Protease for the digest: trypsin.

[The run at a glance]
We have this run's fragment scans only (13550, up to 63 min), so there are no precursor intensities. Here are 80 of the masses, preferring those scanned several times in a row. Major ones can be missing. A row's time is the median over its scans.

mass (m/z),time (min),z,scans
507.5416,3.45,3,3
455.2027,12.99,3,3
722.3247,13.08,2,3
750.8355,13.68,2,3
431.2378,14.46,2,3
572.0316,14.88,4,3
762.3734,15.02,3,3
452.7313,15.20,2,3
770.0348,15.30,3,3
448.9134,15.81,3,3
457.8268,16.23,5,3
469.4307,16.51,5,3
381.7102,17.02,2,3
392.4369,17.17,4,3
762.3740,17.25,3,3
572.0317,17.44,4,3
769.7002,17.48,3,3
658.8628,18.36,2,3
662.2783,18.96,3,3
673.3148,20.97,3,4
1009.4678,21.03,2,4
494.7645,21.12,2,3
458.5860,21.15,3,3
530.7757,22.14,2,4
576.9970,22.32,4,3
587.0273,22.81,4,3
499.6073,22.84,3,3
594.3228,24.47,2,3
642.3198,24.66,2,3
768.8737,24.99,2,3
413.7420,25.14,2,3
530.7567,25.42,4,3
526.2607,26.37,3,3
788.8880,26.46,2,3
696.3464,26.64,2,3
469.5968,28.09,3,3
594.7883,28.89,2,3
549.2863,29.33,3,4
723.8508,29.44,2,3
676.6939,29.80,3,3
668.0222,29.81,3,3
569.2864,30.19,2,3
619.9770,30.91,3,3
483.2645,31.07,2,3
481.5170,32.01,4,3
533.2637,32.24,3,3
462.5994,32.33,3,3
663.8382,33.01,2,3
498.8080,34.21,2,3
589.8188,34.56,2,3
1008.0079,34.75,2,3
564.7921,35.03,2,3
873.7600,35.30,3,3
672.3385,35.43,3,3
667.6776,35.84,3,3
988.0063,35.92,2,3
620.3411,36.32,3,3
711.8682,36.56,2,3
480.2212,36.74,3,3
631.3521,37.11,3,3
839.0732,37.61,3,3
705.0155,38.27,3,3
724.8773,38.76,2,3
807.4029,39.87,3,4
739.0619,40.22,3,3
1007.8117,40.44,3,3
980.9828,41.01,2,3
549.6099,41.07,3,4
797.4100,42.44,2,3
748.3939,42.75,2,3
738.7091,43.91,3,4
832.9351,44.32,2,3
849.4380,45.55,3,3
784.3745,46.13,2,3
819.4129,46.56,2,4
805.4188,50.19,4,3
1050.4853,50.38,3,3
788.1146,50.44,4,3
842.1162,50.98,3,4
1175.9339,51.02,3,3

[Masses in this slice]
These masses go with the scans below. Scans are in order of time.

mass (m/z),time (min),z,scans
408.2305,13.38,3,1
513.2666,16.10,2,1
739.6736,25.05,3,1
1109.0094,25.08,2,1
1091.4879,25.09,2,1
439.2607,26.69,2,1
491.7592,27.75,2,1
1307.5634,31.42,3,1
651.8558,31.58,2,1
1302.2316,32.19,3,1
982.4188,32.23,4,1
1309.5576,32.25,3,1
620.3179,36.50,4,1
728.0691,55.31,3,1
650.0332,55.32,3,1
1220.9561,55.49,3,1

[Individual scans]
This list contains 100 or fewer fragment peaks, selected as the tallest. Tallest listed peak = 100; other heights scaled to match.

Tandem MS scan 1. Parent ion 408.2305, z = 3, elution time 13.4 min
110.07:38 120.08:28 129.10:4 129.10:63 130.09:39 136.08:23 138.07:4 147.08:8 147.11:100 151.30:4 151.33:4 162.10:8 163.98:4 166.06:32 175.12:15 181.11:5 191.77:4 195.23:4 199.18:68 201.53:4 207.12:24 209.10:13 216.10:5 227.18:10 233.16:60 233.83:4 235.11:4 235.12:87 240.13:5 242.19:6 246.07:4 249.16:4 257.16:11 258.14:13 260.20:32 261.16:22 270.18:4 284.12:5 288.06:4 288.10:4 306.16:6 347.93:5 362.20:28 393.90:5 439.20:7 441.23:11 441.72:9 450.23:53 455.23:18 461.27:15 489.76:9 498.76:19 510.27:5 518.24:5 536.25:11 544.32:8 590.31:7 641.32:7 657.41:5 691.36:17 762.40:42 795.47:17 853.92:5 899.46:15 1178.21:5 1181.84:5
Peak assignments:
m/z 147.11: y1
m/z 362.20: y3
m/z 461.27: y4
m/z 590.31: y5
m/z 691.36: y6
m/z 899.46: y8
m/z 450.23: y8(2+)
m/z 498.76: y9(2+)
m/z 227.18: b2
m/z 129.10: y1-H2O
m/z 130.09: y1-NH3
m/z 257.16: y2-H2O
m/z 258.14: y2-NH3
m/z 441.23: y8-H2O(2+)
m/z 441.72: y8-NH3(2+)
m/z 489.76: y9-H2O(2+)
m/z 199.18: a2
m/z 181.11: int(HA-CO)
m/z 207.12: int(PH-CO)
m/z 209.10: int(HA)
m/z 216.10: int(SQ)
m/z 235.12: int(PH)
m/z 306.16: int(PHA)
m/z 439.20: int(HATE)
m/z 536.25: int(PHATE)
m/z 110.07: immonium H
ID: LLPHATEVSQK [secure, 99%]

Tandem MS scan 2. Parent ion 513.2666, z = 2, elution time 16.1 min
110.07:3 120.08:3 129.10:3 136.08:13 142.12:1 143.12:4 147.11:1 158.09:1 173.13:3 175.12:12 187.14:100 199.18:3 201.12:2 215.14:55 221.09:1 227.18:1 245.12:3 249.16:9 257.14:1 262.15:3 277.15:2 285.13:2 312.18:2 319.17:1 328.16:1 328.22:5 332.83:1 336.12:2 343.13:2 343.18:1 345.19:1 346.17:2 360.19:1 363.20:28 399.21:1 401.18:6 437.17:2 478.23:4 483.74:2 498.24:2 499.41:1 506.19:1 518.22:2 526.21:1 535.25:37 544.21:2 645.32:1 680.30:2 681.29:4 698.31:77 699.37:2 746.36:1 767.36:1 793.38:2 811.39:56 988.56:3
Peak assignments:
m/z 175.12: y1
m/z 262.15: y2
m/z 363.20: y3
m/z 478.23: y4
m/z 535.25: y5
m/z 698.31: y6
m/z 811.39: y7
m/z 215.14: b2
m/z 328.22: b3
m/z 158.09: y1-NH3
m/z 245.12: y2-NH3
m/z 345.19: y3-H2O
m/z 346.17: y3-NH3
m/z 518.22: y5-NH3
m/z 680.30: y6-H2O
m/z 681.29: y6-NH3
m/z 793.38: y7-H2O
m/z 187.14: a2
m/z 199.18: int(LI-CO)
m/z 221.09: int(YG)
m/z 227.18: int(LI)
m/z 249.16: int(IY-CO)
m/z 277.15: int(IY)
m/z 336.12: int(YGD)
m/z 437.17: int(YGDT)
m/z 136.08: immonium Y
ID: TLIYGDTSR [secure, 99%]

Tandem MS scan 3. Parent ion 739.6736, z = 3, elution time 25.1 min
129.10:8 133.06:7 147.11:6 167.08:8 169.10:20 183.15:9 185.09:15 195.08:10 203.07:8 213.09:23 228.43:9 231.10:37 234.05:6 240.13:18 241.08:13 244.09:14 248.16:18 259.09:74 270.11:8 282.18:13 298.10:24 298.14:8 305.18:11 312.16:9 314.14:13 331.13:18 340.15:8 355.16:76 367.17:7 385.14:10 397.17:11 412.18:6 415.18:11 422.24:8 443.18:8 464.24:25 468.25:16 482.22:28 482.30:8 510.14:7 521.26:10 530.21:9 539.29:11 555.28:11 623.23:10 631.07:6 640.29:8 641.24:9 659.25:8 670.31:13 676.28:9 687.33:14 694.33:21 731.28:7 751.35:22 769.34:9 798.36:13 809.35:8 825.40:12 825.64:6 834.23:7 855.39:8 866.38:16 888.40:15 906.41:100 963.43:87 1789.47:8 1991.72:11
Peak assignments: nothing assigned
ID: none found

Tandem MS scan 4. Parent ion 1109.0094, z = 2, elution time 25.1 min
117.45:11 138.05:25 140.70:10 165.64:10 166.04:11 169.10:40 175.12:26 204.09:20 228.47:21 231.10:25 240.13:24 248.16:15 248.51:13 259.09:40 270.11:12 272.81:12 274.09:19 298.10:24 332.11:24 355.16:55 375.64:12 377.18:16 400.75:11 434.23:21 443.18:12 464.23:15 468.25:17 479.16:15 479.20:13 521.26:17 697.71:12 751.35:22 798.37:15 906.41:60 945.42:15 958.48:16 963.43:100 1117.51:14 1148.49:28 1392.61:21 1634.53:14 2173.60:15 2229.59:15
Peak assignments:
m/z 248.16: y2
m/z 434.23: y3
m/z 521.26: y4
m/z 751.35: y6
m/z 963.43: y8
m/z 1392.61: y12
m/z 259.09: b2
m/z 945.42: y8-H2O
m/z 231.10: a2
m/z 240.13: int(PAA)
m/z 355.16: int(PAAD)
m/z 443.18: int(PDTE)
m/z 468.25: int(PAADL)
ID: EEVPAADLSDQVPDTESE[Carbamidomethyl]TK [outside chance, 35%]

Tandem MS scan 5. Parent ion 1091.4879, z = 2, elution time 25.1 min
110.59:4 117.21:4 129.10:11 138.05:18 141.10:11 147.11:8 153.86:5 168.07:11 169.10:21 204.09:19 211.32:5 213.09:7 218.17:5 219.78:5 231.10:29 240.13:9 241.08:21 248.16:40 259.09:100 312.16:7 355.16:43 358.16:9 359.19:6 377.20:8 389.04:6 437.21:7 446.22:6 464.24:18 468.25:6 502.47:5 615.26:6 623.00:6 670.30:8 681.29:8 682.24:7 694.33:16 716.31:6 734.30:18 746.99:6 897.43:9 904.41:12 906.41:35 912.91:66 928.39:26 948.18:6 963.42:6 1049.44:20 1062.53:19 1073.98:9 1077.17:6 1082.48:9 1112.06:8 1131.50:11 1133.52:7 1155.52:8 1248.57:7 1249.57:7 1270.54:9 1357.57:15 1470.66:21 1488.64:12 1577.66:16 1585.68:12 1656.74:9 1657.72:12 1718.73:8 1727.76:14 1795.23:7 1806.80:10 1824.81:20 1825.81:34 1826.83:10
Peak assignments:
m/z 147.11: y1
m/z 248.16: y2
m/z 377.20: y3
m/z 464.24: y4
m/z 615.26: y5
m/z 716.31: y6
m/z 928.39: y8
m/z 1270.54: y11
m/z 1357.57: y12
m/z 1470.66: y13
m/z 1585.68: y14
m/z 1656.74: y15
m/z 1727.76: y16
m/z 1824.81: y17
m/z 912.91: y17(2+)
m/z 259.09: b2
m/z 358.16: b3
m/z 1155.52: b11
m/z 1718.73: b16
m/z 129.10: y1-H2O
m/z 359.19: y3-H2O
m/z 446.22: y4-H2O
m/z 1806.80: y17-H2O
m/z 241.08: b2-H2O
m/z 437.21: b4-H2O
m/z 231.10: a2
m/z 1082.48: prec-H2O(2+)
m/z 141.10: int(PA-CO)
m/z 169.10: int(PA)
m/z 213.09: int(PD)
m/z 240.13: int(PAA)
m/z 312.16: int(VPD)
m/z 355.16: int(PAAD)
m/z 468.25: int(PAADL)
m/z 1825.81: y17 iso1
ID: EEVPAADLSDQVPDTESETK + a sodium ion in place of a proton (+21.982 Da) (site open) [probable, 90%]

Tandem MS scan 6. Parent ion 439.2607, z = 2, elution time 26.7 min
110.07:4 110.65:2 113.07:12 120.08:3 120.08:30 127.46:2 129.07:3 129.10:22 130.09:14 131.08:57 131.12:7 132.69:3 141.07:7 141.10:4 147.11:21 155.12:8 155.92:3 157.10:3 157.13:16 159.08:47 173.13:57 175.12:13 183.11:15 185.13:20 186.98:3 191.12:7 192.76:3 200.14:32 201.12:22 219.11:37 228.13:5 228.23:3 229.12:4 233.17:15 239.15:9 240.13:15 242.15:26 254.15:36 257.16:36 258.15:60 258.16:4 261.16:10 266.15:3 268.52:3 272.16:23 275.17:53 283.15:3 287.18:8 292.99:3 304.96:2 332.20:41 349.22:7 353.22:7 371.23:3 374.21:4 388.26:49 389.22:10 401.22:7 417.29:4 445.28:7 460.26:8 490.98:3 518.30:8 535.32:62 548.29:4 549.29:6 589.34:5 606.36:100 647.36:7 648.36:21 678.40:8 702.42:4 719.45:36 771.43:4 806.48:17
Peak assignments:
m/z 147.11: y1
m/z 275.17: y2
m/z 388.26: y3
m/z 535.32: y4
m/z 606.36: y5
m/z 719.45: y6
m/z 806.48: y7
m/z 159.08: b2
m/z 272.16: b3
m/z 129.10: y1-H2O
m/z 130.09: y1-NH3
m/z 257.16: y2-H2O
m/z 258.15: y2-NH3
m/z 371.23: y3-NH3
m/z 518.30: y4-NH3
m/z 589.34: y5-NH3
m/z 702.42: y6-NH3
m/z 141.07: b2-H2O
m/z 254.15: b3-H2O
m/z 131.08: a2
m/z 157.13: int(LA-CO)
m/z 173.13: int(SL-CO)
m/z 183.11: int(SL-H2O)
m/z 185.13: int(LA)
m/z 191.12: int(AF-CO)
m/z 201.12: int(SL)
m/z 219.11: int(AF)
m/z 233.17: int(FL-CO)
m/z 242.15: int(LQ)
m/z 261.16: int(FL)
m/z 332.20: int(LAF)
m/z 389.22: int(FLQ)
m/z 445.28: int(LAFL)
m/z 460.26: int(AFLQ)
m/z 120.08: immonium F
ID: ASLAFLQK [secure, 99%]

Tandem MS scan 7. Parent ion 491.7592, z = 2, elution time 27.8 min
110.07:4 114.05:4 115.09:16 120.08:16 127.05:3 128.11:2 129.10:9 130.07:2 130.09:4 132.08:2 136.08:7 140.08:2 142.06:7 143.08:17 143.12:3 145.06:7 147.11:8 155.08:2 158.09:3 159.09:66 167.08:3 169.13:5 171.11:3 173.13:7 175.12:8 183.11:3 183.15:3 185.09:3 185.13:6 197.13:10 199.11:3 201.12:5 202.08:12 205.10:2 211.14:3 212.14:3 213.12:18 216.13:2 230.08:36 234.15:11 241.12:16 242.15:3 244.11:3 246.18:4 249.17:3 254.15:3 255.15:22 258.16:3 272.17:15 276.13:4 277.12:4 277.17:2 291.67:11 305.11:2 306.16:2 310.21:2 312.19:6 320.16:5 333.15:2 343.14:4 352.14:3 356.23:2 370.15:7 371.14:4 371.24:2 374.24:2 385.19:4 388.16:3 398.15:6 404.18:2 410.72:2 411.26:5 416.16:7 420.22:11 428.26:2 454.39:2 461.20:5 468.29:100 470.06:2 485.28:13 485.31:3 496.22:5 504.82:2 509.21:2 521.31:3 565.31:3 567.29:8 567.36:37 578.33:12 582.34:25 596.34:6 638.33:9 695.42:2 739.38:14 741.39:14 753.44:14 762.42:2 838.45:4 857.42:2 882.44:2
Peak assignments: nothing assigned
ID: none found
Seems to contain ions of: TPIVGQPSIPGGPVR (3+, m/z 492.28): y1 175.12, b2 199.11, b3 312.19, y3 371.24, b4 411.26, y4 428.26, y5 485.28, y6 582.34, b6 596.34, y7 695.42

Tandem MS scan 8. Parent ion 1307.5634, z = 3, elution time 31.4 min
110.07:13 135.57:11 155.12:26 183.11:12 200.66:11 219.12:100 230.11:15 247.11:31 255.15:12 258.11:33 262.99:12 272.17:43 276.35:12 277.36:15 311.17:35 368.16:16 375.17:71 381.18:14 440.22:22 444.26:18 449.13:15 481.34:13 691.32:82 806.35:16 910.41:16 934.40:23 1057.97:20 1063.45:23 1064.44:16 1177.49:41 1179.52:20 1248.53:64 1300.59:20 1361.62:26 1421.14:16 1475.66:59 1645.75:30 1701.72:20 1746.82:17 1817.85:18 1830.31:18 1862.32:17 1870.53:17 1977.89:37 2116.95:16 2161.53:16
Peak assignments:
m/z 272.17: y2
m/z 444.26: y4
m/z 691.32: y6
m/z 806.35: y7
m/z 934.40: y8
m/z 1063.45: y9
m/z 1177.49: y10
m/z 1248.53: y11
m/z 1361.62: y12
m/z 1475.66: y13
m/z 1645.75: y15
m/z 1746.82: y16
m/z 1817.85: y17
m/z 1977.89: y18
m/z 1057.97: y19(2+)
m/z 1421.14: y25(2+)
m/z 247.11: b2
m/z 375.17: b3
m/z 255.15: y2-NH3
m/z 183.11: b2-CH4SO
m/z 311.17: b3-CH4SO
m/z 440.22: b4-CH4SO
m/z 219.12: a2
m/z 230.11: int(ATG)
m/z 258.11: int(QE)
m/z 449.13: int(QC[Carbamidomethyl]C[Carbamidomethyl])
m/z 110.07: immonium H
ID: M[Oxidation]VQEQC[Carbamidomethyl]C[Carbamidomethyl]QNQLEELHC[Carbamidomethyl]ATGINLANEQDSC[Carbamidomethyl]ATPR [secure, 99%]

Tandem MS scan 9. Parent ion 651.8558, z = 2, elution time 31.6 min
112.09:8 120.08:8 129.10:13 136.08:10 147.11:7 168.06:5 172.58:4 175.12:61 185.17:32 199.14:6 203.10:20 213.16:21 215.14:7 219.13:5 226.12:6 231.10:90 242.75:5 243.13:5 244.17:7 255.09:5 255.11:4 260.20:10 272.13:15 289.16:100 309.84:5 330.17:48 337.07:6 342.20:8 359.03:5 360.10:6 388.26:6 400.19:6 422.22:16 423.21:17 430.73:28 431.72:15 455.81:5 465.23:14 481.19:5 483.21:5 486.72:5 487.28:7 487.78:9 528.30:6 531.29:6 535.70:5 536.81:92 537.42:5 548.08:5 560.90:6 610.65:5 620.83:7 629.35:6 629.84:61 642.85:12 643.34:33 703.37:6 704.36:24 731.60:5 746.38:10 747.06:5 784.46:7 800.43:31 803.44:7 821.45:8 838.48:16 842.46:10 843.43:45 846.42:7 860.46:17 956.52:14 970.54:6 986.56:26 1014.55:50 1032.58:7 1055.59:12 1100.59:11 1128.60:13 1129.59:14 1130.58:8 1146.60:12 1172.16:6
Peak assignments:
m/z 175.12: y1
m/z 289.16: y2
m/z 860.46: y7
m/z 430.73: y7(2+)
m/z 487.28: y8(2+)
m/z 536.81: y9(2+)
m/z 231.10: b2
m/z 330.17: b3
m/z 1014.55: b9
m/z 1128.60: b10
m/z 272.13: y2-NH3
m/z 746.38: y6-NH3
m/z 842.46: y7-H2O
m/z 843.43: y7-NH3
m/z 422.22: y7-NH3(2+)
m/z 956.52: y8-NH3
m/z 1055.59: y9-NH3
m/z 528.30: y9-NH3(2+)
m/z 203.10: a2
m/z 986.56: a9
m/z 1100.59: a10
m/z 642.85: prec-H2O(2+)
m/z 643.34: prec-NH3(2+)
m/z 185.17: int(VI-CO)
m/z 213.16: int(VI)
m/z 342.20: int(EVI)
m/z 112.09: immonium R-NH3
m/z 1129.59: b10 iso1
ID: TEVIPPLIENR and a sodium ion in place of a proton (+21.982 Da), position not fixed by the fragments [probable, 90%]

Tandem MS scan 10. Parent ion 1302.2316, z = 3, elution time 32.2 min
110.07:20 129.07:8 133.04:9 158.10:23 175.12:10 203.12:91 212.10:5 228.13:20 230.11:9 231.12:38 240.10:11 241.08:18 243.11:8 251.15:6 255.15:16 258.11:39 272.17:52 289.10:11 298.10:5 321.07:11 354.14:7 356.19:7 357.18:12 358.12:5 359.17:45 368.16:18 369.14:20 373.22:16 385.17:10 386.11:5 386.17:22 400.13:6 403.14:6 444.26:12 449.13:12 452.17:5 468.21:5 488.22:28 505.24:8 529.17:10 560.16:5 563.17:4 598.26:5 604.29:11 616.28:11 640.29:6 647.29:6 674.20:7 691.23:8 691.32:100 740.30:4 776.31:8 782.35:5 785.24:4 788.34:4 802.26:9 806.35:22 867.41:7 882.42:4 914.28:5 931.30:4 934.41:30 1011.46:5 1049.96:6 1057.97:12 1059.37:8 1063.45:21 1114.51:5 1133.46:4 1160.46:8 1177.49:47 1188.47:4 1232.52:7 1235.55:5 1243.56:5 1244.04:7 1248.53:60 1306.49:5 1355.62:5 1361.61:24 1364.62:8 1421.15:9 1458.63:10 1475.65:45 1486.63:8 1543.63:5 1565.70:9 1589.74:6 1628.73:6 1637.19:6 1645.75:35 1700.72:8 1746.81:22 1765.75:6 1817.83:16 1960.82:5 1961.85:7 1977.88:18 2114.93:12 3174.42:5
Against scan 8, this peptide measures about 16.00 Da lighter. Recurring here: that scan's y11, y12, y13, y15, y16, y18, y19(2+) and y25(2+). Moved by the same mass: that scan's b2 to 231.12, b3 to 359.17.
Peak assignments:
m/z 175.12: y1
m/z 272.17: y2
m/z 373.22: y3
m/z 444.26: y4
m/z 604.29: y5
m/z 691.32: y6
m/z 806.35: y7
m/z 934.41: y8
m/z 1063.45: y9
m/z 1177.49: y10
m/z 1248.53: y11
m/z 1361.61: y12
m/z 1475.65: y13
m/z 1645.75: y15
m/z 1746.81: y16
m/z 1977.88: y18
m/z 2114.93: y19
m/z 1057.97: y19(2+)
m/z 1114.51: y20(2+)
m/z 1243.56: y22(2+)
m/z 1421.15: y25(2+)
m/z 231.12: b2
m/z 359.17: b3
m/z 488.22: b4
m/z 616.28: b5
m/z 776.31: b6
m/z 1306.49: b10
m/z 255.15: y2-NH3
m/z 356.19: y3-NH3
m/z 788.34: y7-H2O
m/z 1160.46: y10-NH3
m/z 1458.63: y13-NH3
m/z 1628.73: y15-NH3
m/z 1700.72: y29-NH3(2+)
m/z 598.26: b5-H2O
m/z 203.12: a2
m/z 212.10: int(ATG-H2O)
m/z 228.13: int(VQ)
m/z 230.11: int(ATG)
m/z 240.10: int(QE-H2O)
m/z 243.11: int(QN)
m/z 251.15: int(LH)
m/z 258.11: int(QE)
m/z 289.10: int(QC[Carbamidomethyl])
m/z 298.10: int(HC[Carbamidomethyl])
m/z 321.07: int(C[Carbamidomethyl]C[Carbamidomethyl])
m/z 357.18: int(VQE)
m/z 368.16: int(QEQ-H2O)
m/z 386.17: int(QEQ)
m/z 403.14: int(C[Carbamidomethyl]QN)
m/z 449.13: int(QC[Carbamidomethyl]C[Carbamidomethyl])
m/z 563.17: int(C[Carbamidomethyl]C[Carbamidomethyl]QN)
m/z 110.07: immonium H
m/z 133.04: immonium C(cam)
ID: MVQEQC[Carbamidomethyl]C[Carbamidomethyl]QNQLEELHC[Carbamidomethyl]ATGINLANEQDSC[Carbamidomethyl]ATPR [secure, 99%]

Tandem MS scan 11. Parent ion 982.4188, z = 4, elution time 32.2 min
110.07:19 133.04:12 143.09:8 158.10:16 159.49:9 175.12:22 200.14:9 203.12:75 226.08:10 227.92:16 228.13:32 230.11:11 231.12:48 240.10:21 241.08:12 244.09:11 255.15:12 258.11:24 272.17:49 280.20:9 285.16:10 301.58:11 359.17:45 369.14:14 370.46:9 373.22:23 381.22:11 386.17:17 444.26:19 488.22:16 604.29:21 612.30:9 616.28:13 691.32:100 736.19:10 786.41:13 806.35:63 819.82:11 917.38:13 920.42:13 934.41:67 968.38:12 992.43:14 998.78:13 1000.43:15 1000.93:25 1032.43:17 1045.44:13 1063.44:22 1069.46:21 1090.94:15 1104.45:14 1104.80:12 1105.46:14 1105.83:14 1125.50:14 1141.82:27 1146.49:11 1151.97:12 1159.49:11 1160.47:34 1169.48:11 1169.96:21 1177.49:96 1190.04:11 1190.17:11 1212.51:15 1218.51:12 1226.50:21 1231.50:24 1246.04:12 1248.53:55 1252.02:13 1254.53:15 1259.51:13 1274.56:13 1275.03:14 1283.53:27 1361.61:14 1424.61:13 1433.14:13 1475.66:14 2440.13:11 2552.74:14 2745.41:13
Peak assignments: nothing assigned
ID: unknown

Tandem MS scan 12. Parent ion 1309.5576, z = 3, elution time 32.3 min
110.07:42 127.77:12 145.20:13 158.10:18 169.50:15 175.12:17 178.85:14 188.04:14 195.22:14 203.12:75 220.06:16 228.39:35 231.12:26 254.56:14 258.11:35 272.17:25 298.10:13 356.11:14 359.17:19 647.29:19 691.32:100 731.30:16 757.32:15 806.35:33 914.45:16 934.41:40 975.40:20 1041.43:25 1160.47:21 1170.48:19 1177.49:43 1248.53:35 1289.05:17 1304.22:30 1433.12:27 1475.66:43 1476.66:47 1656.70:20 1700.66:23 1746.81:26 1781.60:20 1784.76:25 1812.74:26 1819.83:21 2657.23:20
Peak assignments:
m/z 175.12: y1
m/z 272.17: y2
m/z 691.32: y6
m/z 806.35: y7
m/z 934.41: y8
m/z 1177.49: y10
m/z 1248.53: y11
m/z 1475.66: y13
m/z 1746.81: y16
m/z 1784.76: y30(2+)
m/z 231.12: b2
m/z 359.17: b3
m/z 1812.74: b14
m/z 975.40: b15(2+)
m/z 1160.47: y10-NH3
m/z 1476.66: y26-NH3(2+)
m/z 203.12: a2
m/z 258.11: int(EQ)
m/z 298.10: int(HC[Carbamidomethyl])
m/z 110.07: immonium H
ID: MVQEQC[Carbamidomethyl]C[Carbamidomethyl]QNQLEELHC[Carbamidomethyl]ATGINLANEQDSC[Carbamidomethyl]ATPR, carrying a sodium ion in place of a proton (+21.982 Da) at an undetermined site [uncertain, 40%]

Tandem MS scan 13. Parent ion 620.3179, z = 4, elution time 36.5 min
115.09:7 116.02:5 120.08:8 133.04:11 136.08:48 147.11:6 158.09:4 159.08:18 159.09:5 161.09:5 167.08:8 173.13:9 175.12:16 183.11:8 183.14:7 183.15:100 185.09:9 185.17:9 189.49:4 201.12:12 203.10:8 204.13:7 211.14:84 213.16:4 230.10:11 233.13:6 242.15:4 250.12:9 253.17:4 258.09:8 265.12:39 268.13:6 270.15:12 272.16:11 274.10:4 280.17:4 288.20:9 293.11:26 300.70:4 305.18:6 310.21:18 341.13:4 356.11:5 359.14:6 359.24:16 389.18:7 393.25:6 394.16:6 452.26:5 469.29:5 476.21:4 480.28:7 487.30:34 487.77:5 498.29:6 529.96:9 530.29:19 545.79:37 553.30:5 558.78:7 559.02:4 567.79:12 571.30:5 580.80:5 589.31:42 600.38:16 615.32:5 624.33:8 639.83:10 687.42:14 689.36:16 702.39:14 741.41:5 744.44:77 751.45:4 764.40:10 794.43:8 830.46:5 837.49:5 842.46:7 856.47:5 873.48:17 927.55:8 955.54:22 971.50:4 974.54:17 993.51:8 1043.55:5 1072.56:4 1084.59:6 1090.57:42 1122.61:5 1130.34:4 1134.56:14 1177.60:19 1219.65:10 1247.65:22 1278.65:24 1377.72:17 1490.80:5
Peak assignments:
m/z 175.12: y1
m/z 288.20: y2
m/z 359.24: y3
m/z 487.30: y4
m/z 600.38: y5
m/z 300.70: y5(2+)
m/z 687.42: y6
m/z 744.44: y7
m/z 873.48: y8
m/z 293.11: b2
m/z 394.16: b3
m/z 764.40: b6
m/z 974.54: b8
m/z 487.77: b8(2+)
m/z 1134.56: b9
m/z 567.79: b9(2+)
m/z 1247.65: b10
m/z 624.33: b10(2+)
m/z 158.09: y1-NH3
m/z 469.29: y4-H2O
m/z 558.78: b9-H2O(2+)
m/z 615.32: b10-H2O(2+)
m/z 265.12: a2
m/z 1219.65: a10
m/z 274.10: int(EGS)
m/z 341.13: int(PC[Carbamidomethyl]T-H2O)
m/z 359.14: int(PC[Carbamidomethyl]T)
m/z 133.04: immonium C(cam)
m/z 136.08: immonium Y
ID: YETTIRPIC[Carbamidomethyl]LPC[Carbamidomethyl]TEGSIQALR [secure, 99%]

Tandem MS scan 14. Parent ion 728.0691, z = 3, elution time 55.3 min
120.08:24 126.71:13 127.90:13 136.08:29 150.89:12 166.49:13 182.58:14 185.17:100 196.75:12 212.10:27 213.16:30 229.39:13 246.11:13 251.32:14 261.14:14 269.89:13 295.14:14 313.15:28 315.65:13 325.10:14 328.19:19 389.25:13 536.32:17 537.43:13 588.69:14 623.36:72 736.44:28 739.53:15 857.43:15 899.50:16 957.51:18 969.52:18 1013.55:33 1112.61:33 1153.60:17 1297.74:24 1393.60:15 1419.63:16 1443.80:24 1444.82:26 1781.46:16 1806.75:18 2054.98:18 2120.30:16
Peak assignments:
m/z 389.25: y3
m/z 536.32: y4
m/z 623.36: y5
m/z 736.44: y6
m/z 899.50: y7
m/z 1013.55: y8
m/z 1112.61: y9
m/z 1443.80: y12
m/z 213.16: b2
m/z 328.19: b3
m/z 957.51: b9
m/z 185.17: a2
m/z 212.10: int(PN)
m/z 295.14: int(PNT-H2O)
m/z 313.15: int(PNT)
m/z 120.08: immonium F
m/z 136.08: immonium Y
ID: VLDPNTVFALVNYISFK[Carbamidomethyl]GK [favoured, 65%]; or VLDPNTVFALVNYISFKGK[Carbamidomethyl] [outside chance, 5%]

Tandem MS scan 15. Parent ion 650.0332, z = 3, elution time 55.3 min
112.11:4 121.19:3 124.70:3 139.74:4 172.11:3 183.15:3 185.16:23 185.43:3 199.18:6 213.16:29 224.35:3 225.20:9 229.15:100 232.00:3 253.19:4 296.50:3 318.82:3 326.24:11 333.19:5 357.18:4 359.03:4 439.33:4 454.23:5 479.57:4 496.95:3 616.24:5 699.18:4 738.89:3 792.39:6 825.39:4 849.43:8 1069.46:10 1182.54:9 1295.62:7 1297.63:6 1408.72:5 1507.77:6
Peak assignments:
m/z 229.15: y2
m/z 213.16: b2
m/z 326.24: b3
m/z 439.33: b4
m/z 1507.77: b13
m/z 185.16: a2
m/z 357.18: int(LNE)
m/z 454.23: int(PLNE)
ID: IVLLDESFHPLNELVPL [probable, 85%]

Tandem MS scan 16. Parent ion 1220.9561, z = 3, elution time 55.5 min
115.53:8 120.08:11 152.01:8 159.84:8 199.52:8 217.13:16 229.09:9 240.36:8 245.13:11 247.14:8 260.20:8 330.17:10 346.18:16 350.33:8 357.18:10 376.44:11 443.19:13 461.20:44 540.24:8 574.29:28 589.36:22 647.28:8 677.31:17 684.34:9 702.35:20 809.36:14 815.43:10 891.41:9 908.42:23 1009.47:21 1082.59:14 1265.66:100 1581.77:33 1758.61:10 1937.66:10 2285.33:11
Peak assignments:
m/z 260.20: y2
m/z 589.36: y5
m/z 1265.66: y11
m/z 229.09: b2
m/z 809.36: b7
m/z 908.42: b8
m/z 1009.47: b9
m/z 1581.77: b14
m/z 217.13: int(PF-CO)
m/z 245.13: int(PF)
m/z 330.17: int(TDL)
m/z 346.18: int(PTF)
m/z 357.18: int(DLQ)
m/z 461.20: int(PFTD)
m/z 574.29: int(PFTDL)
m/z 677.31: int(PSYTLD)
m/z 702.35: int(PFTDLQ)
m/z 120.08: immonium F
ID: NNQN[Deamidated]SIHVTPTFQVPFTDLQIPSYTLDLSEIK [favoured, 65%]; or NN[Deamidated]QNSIHVTPTFQVPFTDLQIPSYTLDLSEIK [outside chance, 10%]; or NNQ[Deamidated]NSIHVTPTFQVPFTDLQIPSYTLDLSEIK [outside chance, 10%]

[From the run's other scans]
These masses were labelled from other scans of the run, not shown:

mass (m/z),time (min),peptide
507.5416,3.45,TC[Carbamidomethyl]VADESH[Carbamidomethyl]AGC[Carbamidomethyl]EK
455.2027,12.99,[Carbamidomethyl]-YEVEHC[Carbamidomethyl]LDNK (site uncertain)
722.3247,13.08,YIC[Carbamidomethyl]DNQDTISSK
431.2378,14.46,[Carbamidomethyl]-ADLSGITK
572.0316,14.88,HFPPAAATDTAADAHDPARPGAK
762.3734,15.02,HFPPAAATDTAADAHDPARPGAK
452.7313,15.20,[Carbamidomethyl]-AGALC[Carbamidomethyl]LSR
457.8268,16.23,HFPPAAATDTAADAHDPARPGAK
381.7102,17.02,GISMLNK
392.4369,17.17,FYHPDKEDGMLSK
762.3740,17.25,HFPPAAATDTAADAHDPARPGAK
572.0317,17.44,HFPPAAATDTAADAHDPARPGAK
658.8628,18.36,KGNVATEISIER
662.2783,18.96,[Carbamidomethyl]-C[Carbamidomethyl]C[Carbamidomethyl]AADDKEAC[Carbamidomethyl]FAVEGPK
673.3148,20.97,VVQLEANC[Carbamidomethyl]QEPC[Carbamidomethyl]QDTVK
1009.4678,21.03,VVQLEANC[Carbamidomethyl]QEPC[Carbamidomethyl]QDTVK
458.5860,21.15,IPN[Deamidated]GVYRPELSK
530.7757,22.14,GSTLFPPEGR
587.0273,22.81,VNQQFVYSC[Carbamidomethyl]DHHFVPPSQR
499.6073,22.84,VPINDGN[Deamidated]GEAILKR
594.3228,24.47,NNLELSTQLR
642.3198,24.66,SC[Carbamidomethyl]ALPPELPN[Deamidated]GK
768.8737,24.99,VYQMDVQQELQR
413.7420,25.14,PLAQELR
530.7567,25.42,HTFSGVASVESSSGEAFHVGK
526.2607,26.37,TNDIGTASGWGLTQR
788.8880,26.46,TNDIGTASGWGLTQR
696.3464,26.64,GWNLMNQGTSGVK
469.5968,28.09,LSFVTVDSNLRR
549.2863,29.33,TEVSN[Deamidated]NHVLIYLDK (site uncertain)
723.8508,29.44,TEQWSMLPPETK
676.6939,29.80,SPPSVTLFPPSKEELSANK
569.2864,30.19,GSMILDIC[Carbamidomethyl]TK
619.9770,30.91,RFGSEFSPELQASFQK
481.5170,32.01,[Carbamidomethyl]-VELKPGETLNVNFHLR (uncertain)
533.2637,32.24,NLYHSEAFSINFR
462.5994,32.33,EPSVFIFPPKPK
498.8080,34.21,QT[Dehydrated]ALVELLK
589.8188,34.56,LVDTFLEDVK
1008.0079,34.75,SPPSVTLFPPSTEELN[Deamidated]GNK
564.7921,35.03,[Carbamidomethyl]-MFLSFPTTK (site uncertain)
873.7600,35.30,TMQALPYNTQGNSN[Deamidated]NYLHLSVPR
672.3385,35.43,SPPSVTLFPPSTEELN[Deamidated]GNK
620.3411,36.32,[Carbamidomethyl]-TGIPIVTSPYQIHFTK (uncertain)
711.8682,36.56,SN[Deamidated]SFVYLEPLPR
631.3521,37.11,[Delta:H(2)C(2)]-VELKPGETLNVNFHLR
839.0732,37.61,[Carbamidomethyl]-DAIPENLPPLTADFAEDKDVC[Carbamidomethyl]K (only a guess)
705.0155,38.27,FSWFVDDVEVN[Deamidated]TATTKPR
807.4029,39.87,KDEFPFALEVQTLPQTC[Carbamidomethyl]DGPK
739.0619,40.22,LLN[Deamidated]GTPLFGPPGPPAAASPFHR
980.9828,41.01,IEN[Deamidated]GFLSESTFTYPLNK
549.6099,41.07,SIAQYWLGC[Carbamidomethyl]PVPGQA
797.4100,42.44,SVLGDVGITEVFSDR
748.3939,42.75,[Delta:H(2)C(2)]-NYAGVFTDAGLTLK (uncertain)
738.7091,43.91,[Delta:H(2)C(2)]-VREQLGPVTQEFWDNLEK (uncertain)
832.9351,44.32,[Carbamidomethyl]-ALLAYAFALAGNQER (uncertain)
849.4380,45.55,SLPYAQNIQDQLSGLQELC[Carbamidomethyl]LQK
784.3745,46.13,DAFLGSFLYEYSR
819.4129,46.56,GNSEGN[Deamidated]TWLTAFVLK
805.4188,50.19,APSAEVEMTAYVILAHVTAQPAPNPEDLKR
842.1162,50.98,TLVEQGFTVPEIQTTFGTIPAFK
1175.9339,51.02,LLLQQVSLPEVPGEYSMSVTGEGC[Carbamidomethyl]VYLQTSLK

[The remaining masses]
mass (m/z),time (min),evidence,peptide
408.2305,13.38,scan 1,LLPHATEVSQK
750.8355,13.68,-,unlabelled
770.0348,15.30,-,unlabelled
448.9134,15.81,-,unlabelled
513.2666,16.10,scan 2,TLIYGDTSR
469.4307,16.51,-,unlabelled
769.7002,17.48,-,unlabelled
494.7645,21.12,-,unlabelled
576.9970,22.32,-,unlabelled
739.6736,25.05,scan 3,unlabelled
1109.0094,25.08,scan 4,EEVPAADLSDQVPDTESE[Carbamidomethyl]TK (only a guess)
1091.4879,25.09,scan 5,EEVPAADLSDQVPDTESETK with a sodium ion in place of a proton (+21.982 Da) (unlocalised)
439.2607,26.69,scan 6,ASLAFLQK
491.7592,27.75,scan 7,unlabelled
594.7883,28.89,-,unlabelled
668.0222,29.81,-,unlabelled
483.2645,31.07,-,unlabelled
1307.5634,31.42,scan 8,M[Oxidation]VQEQC[Carbamidomethyl]C[Carbamidomethyl]QNQLEELHC[Carbamidomethyl]ATGINLANEQDSC[Carbamidomethyl]ATPR
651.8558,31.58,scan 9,"TEVIPPLIENR and a sodium ion in place of a proton (+21.982 Da), position not fixed by the fragments"
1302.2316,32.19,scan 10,MVQEQC[Carbamidomethyl]C[Carbamidomethyl]QNQLEELHC[Carbamidomethyl]ATGINLANEQDSC[Carbamidomethyl]ATPR
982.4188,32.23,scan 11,unlabelled
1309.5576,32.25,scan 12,MVQEQC[Carbamidomethyl]C[Carbamidomethyl]QNQLEELHC[Carbamidomethyl]ATGINLANEQDSC[Carbamidomethyl]ATPR + a sodium ion in place of a proton (+21.982 Da) (site open) (only a guess)
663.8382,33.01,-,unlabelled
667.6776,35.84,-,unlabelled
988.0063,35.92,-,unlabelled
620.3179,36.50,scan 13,YETTIRPIC[Carbamidomethyl]LPC[Carbamidomethyl]TEGSIQALR
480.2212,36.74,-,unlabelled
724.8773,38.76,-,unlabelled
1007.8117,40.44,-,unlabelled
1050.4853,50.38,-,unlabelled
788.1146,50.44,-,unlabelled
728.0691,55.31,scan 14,VLDPNTVFALVNYISFK[Carbamidomethyl]GK (uncertain)
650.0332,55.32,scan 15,IVLLDESFHPLNELVPL
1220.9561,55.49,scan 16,NNQN[Deamidated]SIHVTPTFQVPFTDLQIPSYTLDLSEIK (site uncertain)